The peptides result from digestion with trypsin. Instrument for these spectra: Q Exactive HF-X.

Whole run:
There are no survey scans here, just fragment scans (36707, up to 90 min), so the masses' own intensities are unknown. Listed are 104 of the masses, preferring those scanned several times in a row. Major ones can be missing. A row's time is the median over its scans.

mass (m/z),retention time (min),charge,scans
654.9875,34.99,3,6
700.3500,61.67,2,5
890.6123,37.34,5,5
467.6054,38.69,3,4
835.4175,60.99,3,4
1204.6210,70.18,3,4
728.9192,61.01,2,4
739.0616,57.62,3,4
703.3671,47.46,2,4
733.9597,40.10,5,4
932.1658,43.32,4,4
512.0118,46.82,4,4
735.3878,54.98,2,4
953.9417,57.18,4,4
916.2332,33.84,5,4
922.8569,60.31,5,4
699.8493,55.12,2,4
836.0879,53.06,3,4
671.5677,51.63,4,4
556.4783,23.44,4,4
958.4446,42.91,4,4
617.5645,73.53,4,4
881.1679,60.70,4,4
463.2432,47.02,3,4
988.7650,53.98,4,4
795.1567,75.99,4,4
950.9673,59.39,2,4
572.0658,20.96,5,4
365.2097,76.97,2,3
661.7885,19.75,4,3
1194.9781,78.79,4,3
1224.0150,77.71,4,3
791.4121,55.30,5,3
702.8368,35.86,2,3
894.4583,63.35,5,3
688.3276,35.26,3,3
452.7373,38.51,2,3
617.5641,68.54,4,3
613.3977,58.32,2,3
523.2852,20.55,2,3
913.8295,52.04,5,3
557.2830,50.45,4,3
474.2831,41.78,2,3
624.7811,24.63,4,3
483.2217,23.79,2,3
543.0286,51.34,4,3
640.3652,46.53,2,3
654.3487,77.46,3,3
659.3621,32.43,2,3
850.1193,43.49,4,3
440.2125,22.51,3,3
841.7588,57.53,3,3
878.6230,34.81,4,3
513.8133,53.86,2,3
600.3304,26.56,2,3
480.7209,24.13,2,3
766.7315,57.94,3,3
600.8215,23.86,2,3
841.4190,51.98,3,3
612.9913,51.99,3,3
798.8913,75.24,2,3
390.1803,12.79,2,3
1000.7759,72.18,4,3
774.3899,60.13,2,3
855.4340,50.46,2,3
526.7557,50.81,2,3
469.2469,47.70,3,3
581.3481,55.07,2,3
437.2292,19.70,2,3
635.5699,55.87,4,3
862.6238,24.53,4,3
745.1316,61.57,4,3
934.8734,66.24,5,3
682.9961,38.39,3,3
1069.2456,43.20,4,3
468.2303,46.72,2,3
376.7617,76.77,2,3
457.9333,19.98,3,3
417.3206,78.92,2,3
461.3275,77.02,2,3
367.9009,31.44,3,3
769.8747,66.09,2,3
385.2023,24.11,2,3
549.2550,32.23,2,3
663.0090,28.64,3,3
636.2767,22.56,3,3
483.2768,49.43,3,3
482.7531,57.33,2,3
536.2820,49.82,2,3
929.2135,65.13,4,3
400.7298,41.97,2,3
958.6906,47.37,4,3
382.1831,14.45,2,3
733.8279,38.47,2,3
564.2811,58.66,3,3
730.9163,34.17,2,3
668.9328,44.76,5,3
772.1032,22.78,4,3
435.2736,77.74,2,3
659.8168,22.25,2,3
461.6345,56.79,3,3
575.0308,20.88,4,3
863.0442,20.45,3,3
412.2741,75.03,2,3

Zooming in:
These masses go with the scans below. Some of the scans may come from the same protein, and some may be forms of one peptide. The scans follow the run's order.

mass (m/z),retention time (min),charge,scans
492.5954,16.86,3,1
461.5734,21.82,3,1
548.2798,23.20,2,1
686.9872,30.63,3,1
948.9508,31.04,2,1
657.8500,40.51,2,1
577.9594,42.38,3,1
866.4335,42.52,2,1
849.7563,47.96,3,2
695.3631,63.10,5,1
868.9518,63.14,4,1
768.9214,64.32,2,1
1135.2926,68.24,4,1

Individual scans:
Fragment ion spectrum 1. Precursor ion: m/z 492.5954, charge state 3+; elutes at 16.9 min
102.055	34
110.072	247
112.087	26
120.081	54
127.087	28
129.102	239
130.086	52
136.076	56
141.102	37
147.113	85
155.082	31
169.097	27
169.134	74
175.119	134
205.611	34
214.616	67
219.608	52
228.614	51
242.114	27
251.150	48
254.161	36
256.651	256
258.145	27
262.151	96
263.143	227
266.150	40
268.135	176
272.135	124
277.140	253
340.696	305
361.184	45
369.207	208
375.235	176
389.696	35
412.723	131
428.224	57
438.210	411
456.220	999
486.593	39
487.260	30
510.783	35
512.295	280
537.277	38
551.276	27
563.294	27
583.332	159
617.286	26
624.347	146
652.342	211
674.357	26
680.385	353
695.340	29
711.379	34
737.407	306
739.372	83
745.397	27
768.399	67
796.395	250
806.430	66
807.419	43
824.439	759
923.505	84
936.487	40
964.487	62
Putative peptide: RDPSPVSGPAHLSR - very high
Fragment matches:
175.119  y1
262.151  y2
375.235  y3
512.295  y4
256.651  y4++
583.332  y5
680.385  y6
340.696  y6++
737.407  y7
369.207  y7++
824.439  y8
412.723  y8++
923.505  y9
510.783  y10++
272.135  b2
456.220  b4
228.614  b4++
277.140  b5++
652.342  b6
739.372  b7
796.395  b8
964.487  b10
551.276  b11++
806.430  y8-H2O
807.419  y8-NH3
438.210  b4-H2O
219.608  b4-H2O++
268.135  b5-H2O++
361.184  b7-H2O++
389.696  b8-H2O++
428.224  a4
624.347  a6
711.379  a7
768.399  a8
936.487  a10
486.593  prec-H2O+++
127.087  GP-CO internal
141.102  PA-CO internal
155.082  GP internal
169.097  PA internal
242.114  SGP internal
251.150  HL internal
110.072  imm. H
112.087  imm. R-NH3

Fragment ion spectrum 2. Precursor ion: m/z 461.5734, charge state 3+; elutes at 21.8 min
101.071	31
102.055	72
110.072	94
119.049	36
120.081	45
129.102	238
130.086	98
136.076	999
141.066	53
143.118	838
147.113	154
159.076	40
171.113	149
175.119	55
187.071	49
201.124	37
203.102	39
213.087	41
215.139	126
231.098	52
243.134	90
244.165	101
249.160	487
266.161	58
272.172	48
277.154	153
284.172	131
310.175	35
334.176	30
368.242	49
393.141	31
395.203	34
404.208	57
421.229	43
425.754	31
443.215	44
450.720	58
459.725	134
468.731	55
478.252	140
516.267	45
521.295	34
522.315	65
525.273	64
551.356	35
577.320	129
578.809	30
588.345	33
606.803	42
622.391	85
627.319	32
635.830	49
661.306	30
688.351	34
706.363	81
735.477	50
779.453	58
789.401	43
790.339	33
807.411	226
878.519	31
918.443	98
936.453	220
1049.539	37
Putative peptide: GLYLETEVGHHK - very high
Fragment matches:
147.113  y1
284.172  y2
421.229  y3
478.252  y4
577.320  y5
706.363  y6
807.411  y7
404.208  y7++
936.453  y8
468.731  y8++
1049.539  y9
525.273  y9++
606.803  y10++
171.113  b2
334.176  b3
129.102  y1-H2O
130.086  y1-NH3
266.161  y2-H2O
688.351  y6-H2O
789.401  y7-H2O
395.203  y7-H2O++
918.443  y8-H2O
459.725  y8-H2O++
516.267  y9-H2O++
143.118  a2
203.102  ET-CO internal
213.087  ET-H2O internal
215.139  LE-CO internal
231.098  ET internal
243.134  LE internal
249.160  LY-CO internal
277.154  LY internal
102.055  imm. E
110.072  imm. H
136.076  imm. Y

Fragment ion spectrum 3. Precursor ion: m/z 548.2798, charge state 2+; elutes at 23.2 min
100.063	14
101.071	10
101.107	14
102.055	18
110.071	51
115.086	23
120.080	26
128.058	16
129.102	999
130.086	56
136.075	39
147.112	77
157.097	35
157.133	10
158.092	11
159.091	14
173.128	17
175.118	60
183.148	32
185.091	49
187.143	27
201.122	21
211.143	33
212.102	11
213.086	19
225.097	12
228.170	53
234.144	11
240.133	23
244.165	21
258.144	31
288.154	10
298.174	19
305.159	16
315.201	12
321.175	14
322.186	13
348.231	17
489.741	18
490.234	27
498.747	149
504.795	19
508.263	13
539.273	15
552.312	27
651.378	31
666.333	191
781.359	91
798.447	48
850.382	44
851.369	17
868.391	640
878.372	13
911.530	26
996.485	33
Putative peptide: VKSDGTWFR - very high
Fragment matches:
175.118  y1
322.186  y2
508.263  y3
305.159  y4++
666.333  y5
781.359  y6
868.391  y7
996.485  y8
498.747  y8++
228.170  b2
315.201  b3
158.092  y1-NH3
850.382  y7-H2O
851.369  y7-NH3
489.741  y8-H2O++
490.234  y8-NH3++
211.143  b2-NH3
298.174  b3-NH3
539.273  prec-H2O++
101.107  imm. K
120.080  imm. F
159.091  imm. W

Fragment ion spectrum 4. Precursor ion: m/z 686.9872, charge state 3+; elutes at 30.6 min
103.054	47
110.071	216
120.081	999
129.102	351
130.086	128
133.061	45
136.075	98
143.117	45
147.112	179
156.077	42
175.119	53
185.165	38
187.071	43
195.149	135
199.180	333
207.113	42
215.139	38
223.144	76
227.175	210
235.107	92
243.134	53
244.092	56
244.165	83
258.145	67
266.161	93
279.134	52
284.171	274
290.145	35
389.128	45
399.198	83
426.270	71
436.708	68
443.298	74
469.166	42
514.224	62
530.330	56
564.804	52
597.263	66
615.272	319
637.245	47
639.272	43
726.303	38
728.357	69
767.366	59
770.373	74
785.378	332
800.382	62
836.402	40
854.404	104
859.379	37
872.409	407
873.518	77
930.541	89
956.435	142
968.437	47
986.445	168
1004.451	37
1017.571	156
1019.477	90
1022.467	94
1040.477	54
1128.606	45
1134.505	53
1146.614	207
Putative peptide: K[+162.0528]IFTSDADFSGITDDHK - very low
Fragment matches:
147.112  y1
284.171  y2
399.198  y3
514.224  y4
615.272  y5
728.357  y6
785.378  y7
872.409  y8
436.708  y8++
1019.477  y9
1134.505  y10
1040.477  b8
129.102  y1-H2O
130.086  y1-NH3
266.161  y2-H2O
597.263  y5-H2O
767.366  y7-H2O
836.402  b6-H2O
1022.467  b8-H2O
187.071  DA internal
207.113  FS-CO internal
215.139  IT internal
235.107  FS internal
258.145  SGI internal
389.128  SDAD internal
469.166  TDDH internal
110.071  imm. H
120.081  imm. F

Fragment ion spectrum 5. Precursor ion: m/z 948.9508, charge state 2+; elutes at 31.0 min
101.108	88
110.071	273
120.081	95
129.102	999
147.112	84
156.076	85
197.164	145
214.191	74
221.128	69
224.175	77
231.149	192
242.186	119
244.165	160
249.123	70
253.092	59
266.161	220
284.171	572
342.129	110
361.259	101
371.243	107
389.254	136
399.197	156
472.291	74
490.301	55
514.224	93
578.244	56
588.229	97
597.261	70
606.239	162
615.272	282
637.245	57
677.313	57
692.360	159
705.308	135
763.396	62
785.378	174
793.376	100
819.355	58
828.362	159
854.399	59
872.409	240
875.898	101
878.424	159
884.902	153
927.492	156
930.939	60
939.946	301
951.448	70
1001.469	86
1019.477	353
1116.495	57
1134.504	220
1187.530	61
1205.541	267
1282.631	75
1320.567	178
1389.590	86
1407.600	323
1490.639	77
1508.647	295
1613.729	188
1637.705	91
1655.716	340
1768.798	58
Putative peptide: KIFTSDADFSGITDDHK - very high
Fragment matches:
147.112  y1
284.171  y2
399.197  y3
514.224  y4
615.272  y5
785.378  y7
872.409  y8
1019.477  y9
1134.504  y10
1205.541  y11
1320.567  y12
1407.600  y13
1508.647  y14
1655.716  y15
828.362  y15++
1768.798  y16
884.902  y16++
242.186  b2
389.254  b3
490.301  b4
692.360  b6
763.396  b7
878.424  b8
1282.631  b12
1613.729  b15
875.898  b16++
129.102  y1-H2O
266.161  y2-H2O
597.261  y5-H2O
854.399  y8-H2O
1001.469  y9-H2O
1116.495  y10-H2O
1187.530  y11-H2O
1389.590  y13-H2O
1490.639  y14-H2O
1637.705  y15-H2O
819.355  y15-H2O++
224.175  b2-H2O
371.243  b3-H2O
472.291  b4-H2O
101.108  a1
214.191  a2
361.259  a3
939.946  prec-H2O++
221.128  FT-CO internal
249.123  FT internal
253.092  DH internal
110.071  imm. H
120.081  imm. F

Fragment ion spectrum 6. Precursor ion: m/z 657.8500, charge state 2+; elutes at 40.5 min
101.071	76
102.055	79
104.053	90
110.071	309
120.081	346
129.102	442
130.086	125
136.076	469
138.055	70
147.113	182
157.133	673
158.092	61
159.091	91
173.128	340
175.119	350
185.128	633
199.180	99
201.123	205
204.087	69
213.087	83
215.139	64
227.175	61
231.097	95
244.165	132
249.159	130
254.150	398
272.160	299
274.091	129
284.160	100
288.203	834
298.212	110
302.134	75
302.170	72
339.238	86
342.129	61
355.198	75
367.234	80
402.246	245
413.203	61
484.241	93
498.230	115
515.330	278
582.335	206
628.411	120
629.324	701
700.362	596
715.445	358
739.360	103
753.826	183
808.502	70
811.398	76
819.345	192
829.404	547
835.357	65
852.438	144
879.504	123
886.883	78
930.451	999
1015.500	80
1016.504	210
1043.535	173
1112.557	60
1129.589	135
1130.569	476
Putative peptide: ALSLTEAPEDLR - very high
Fragment matches:
175.119  y1
288.203  y2
629.324  y5
700.362  y6
829.404  y7
930.451  y8
1043.535  y9
1130.569  y10
185.128  b2
272.160  b3
158.092  y1-NH3
811.398  y7-H2O
1112.557  y10-H2O
254.150  b3-H2O
367.234  b4-H2O
157.133  a2
244.165  a3
173.128  LS-CO internal
201.123  LS internal
213.087  TE-H2O internal
215.139  LT internal
231.097  TE internal
284.160  SLT-H2O internal
302.134  TEA internal
302.170  SLT internal
342.129  PED internal
102.055  imm. E

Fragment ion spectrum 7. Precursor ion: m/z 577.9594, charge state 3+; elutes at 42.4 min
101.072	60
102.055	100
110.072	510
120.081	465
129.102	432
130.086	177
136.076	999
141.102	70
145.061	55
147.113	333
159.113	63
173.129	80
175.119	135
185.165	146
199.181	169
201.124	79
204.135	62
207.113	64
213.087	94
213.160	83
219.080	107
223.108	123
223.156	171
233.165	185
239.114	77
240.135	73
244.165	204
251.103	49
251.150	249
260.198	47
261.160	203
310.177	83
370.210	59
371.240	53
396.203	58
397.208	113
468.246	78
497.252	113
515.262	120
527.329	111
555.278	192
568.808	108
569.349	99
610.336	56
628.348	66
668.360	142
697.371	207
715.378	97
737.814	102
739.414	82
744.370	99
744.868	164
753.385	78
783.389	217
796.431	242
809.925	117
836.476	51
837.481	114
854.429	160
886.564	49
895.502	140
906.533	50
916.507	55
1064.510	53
Putative peptide: HIYTLSYADLSASYK - very high
Fragment matches:
147.113  y1
310.177  y2
397.208  y3
468.246  y4
555.278  y5
668.360  y6
783.389  y7
854.429  y8
251.150  b2
515.262  b4
628.348  b5
715.378  b6
1064.510  b9
129.102  y1-H2O
130.086  y1-NH3
396.203  b3-H2O
497.252  b4-H2O
610.336  b5-H2O
697.371  b6-H2O
223.156  a2
173.129  LS-CO internal
201.124  LS internal
223.108  SY-CO internal
251.103  SY internal
110.072  imm. H
136.076  imm. Y

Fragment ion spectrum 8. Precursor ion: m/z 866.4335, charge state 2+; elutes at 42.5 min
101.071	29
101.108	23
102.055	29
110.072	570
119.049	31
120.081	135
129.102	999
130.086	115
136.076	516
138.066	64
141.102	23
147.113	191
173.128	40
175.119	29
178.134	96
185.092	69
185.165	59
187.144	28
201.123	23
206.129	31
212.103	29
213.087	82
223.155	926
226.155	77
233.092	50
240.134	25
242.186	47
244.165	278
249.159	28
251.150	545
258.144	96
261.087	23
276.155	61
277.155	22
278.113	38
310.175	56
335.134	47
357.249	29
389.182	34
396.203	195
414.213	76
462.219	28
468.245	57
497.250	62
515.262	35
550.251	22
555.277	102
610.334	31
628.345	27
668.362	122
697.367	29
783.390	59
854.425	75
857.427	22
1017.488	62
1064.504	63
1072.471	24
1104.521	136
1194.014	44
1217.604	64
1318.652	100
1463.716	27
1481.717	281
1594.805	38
Same neutral mass as scan 7, at another charge and at about the same time. Recurring here: that scan's b9, y1, y2, y4, y5, y6, y7 and y8.
Putative peptide: HIYTLSYADLSASYK - very high
Fragment matches:
147.113  y1
310.175  y2
468.245  y4
555.277  y5
668.362  y6
783.390  y7
854.425  y8
1017.488  y9
1104.521  y10
1217.604  y11
1318.652  y12
1481.717  y13
1594.805  y14
251.150  b2
414.213  b3
515.262  b4
628.345  b5
1064.504  b9
129.102  y1-H2O
130.086  y1-NH3
1463.716  y13-H2O
396.203  b3-H2O
497.250  b4-H2O
610.334  b5-H2O
697.367  b6-H2O
223.155  a2
857.427  prec-H2O++
173.128  LS-CO internal
201.123  LS internal
249.159  IY-CO internal
277.155  IY internal
101.108  imm. K
110.072  imm. H
136.076  imm. Y

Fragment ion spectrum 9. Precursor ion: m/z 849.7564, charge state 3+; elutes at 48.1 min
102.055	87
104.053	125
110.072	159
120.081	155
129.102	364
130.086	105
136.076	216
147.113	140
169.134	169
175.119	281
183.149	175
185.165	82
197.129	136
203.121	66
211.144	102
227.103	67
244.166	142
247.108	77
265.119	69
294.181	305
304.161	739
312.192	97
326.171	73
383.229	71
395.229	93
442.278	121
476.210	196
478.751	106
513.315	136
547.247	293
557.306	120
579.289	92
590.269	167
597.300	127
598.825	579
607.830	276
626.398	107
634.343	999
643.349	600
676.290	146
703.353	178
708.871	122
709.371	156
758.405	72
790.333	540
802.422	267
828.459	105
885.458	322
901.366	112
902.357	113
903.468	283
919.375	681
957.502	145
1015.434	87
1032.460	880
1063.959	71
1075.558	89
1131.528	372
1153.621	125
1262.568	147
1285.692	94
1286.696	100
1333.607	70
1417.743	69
Putative peptide: SLDHHIVTPLTAMVIENEAGDER - very high
Fragment matches:
175.119  y1
304.161  y2
476.210  y4
547.247  y5
676.290  y6
790.333  y7
919.375  y8
1032.460  y9
1131.528  y10
1262.568  y11
1333.607  y12
590.269  b5
703.353  b6
802.422  b7
903.468  b8
557.306  b10++
607.830  b11++
1285.692  b12
643.349  b12++
708.871  b13++
758.405  b14++
265.119  y5-H2O++
901.366  y8-H2O
902.357  y8-NH3
1015.434  y9-NH3
885.458  b8-H2O
598.825  b11-H2O++
634.343  b12-H2O++
183.149  PL-CO internal
211.144  PL internal
294.181  TPL-H2O internal
312.192  TPL internal
383.229  PLTA internal
102.055  imm. E
104.053  imm. M
110.072  imm. H
709.371  b13++ iso1
1286.696  b12 iso1

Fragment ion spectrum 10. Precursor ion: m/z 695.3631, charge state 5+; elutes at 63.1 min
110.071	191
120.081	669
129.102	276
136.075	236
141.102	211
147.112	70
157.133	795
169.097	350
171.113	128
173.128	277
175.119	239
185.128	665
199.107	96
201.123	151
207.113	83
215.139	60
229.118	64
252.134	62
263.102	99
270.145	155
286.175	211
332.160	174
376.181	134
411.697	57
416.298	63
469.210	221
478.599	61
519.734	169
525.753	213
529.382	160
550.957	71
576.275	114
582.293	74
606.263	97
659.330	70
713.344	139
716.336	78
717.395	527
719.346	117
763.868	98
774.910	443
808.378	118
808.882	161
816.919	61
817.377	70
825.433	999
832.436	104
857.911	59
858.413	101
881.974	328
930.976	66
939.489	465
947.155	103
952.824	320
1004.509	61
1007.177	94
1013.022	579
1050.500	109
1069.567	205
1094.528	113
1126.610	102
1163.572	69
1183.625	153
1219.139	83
Putative peptide: AITPAYPANHADIIFDITDGNLRDSFDIIKR - very high
Fragment matches:
175.119  y1
416.298  y3
529.382  y4
717.395  y12++
478.599  y12+++
774.910  y13++
825.433  y14++
881.974  y15++
939.489  y16++
1013.022  y17++
1069.567  y18++
1183.625  y20++
1219.139  y21++
952.824  y25+++
1007.177  y26+++
185.128  b2
286.175  b3
816.919  y14-NH3++
930.976  y16-NH3++
1004.509  y17-NH3++
659.330  b13-H2O++
157.133  a2
141.102  PA-CO internal
169.097  PA internal
171.113  TP-CO internal
199.107  TP internal
201.123  DI-CO internal
215.139  IT internal
229.118  DI internal
252.134  TPA-H2O internal
263.102  FD internal
270.145  TPA internal
332.160  PAY internal
606.263  PANHAD internal
110.071  imm. H
120.081  imm. F
136.075  imm. Y

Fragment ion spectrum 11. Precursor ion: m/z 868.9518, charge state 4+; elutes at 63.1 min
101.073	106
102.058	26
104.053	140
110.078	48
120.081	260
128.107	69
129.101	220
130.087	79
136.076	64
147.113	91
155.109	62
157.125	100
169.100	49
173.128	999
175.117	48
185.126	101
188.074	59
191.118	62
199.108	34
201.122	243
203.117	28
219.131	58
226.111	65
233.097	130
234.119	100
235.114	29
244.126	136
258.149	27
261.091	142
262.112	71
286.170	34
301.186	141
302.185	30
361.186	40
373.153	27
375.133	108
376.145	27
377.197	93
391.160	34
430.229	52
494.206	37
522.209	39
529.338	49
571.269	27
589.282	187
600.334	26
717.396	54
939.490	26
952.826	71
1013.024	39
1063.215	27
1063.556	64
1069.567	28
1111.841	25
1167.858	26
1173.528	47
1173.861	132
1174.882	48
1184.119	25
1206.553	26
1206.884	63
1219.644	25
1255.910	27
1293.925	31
Same neutral mass as scan 10, at another charge and at about the same time. Recurring here: that scan's b2, y1, y12++, y16++, y17++, y18++ and y25+++.
Putative peptide: AITPAYPANHADIIFDITDGNLRDSFDIIKR - high
Fragment matches:
175.117  y1
717.396  y12++
939.490  y16++
1013.024  y17++
1069.567  y18++
952.826  y25+++
1063.215  y28+++
185.126  b2
120.081  imm. F
136.076  imm. Y
1063.556  y28+++ iso1

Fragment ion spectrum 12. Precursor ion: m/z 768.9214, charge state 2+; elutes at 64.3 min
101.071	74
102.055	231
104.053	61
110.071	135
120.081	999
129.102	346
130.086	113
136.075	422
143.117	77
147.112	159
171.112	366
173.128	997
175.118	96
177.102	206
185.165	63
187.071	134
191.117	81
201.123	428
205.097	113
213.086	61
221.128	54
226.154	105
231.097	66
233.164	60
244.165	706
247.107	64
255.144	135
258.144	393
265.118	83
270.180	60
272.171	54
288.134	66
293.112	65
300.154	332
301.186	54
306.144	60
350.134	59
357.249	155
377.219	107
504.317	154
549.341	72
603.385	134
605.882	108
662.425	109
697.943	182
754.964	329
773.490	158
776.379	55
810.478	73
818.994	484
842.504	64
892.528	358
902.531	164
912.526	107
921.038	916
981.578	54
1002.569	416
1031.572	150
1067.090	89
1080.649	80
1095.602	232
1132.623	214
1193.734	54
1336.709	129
Putative peptide: SLGFTEEGIVFLPK - very high
Fragment matches:
147.112  y1
244.165  y2
357.249  y3
504.317  y4
603.385  y5
773.490  y7
902.531  y8
1031.572  y9
1132.623  y10
1336.709  y12
201.123  b2
258.144  b3
129.102  y1-H2O
130.086  y1-NH3
226.154  y2-H2O
173.128  a2
270.180  GIV internal
288.134  GFT-H2O internal
300.154  EGI internal
306.144  GFT internal
102.055  imm. E
120.081  imm. F

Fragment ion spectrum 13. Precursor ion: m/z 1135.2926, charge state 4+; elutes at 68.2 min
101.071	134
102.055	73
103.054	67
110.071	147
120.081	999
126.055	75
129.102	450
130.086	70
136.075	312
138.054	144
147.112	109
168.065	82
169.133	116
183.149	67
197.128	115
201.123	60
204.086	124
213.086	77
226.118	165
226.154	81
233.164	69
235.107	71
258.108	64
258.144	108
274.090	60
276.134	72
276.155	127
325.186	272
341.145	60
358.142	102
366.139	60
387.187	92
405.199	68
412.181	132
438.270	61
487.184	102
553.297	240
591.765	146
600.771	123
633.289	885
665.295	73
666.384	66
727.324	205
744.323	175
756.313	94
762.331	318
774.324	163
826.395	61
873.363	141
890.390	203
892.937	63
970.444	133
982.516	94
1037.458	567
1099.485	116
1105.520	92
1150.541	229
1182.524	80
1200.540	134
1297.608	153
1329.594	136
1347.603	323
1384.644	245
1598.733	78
Putative peptide: EGSQEKDPVETFPVQLDLTTNPQGESLDVSFLFQEPMEEK - high
Fragment matches:
147.112  y1
276.155  y2
405.199  y3
633.289  y5
762.331  y6
890.390  y7
1037.458  y8
1150.541  y9
1297.608  y10
1384.644  y11
1598.733  y13
1105.520  y19++
774.324  b7
970.444  b9
1099.485  b10
1200.540  b11
600.771  b11++
1347.603  b12
892.937  b16++
129.102  y1-H2O
130.086  y1-NH3
258.144  y2-H2O
387.187  y3-H2O
744.323  y6-H2O
873.363  y7-NH3
756.313  b7-H2O
1182.524  b11-H2O
591.765  b11-H2O++
1329.594  b12-H2O
665.295  b12-H2O++
102.055  a1
169.133  PV-CO internal
197.128  PV internal
201.123  SL internal
213.086  DP internal
226.118  PQ internal
235.107  SF internal
258.108  QE internal
276.134  FQ internal
325.186  PVQ internal
358.142  EPM internal
412.181  PQGE internal
438.270  PVQL internal
487.184  EPME internal
553.297  PVQLD internal
666.384  PVQLDL internal
101.071  imm. Q
120.081  imm. F

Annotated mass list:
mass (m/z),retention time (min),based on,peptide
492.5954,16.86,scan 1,RDPSPVSGPAHLSR
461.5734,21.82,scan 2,GLYLETEVGHHK
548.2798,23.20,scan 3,VKSDGTWFR
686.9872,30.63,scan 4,K[+162.0528]IFTSDADFSGITDDHK (only a guess)
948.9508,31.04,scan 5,KIFTSDADFSGITDDHK
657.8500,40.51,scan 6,ALSLTEAPEDLR
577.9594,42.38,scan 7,HIYTLSYADLSASYK
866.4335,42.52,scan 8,HIYTLSYADLSASYK
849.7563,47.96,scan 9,SLDHHIVTPLTAMVIENEAGDER
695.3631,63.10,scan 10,AITPAYPANHADIIFDITDGNLRDSFDIIKR
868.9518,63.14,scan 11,AITPAYPANHADIIFDITDGNLRDSFDIIKR
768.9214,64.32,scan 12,SLGFTEEGIVFLPK
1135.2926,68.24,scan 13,EGSQEKDPVETFPVQLDLTTNPQGESLDVSFLFQEPMEEK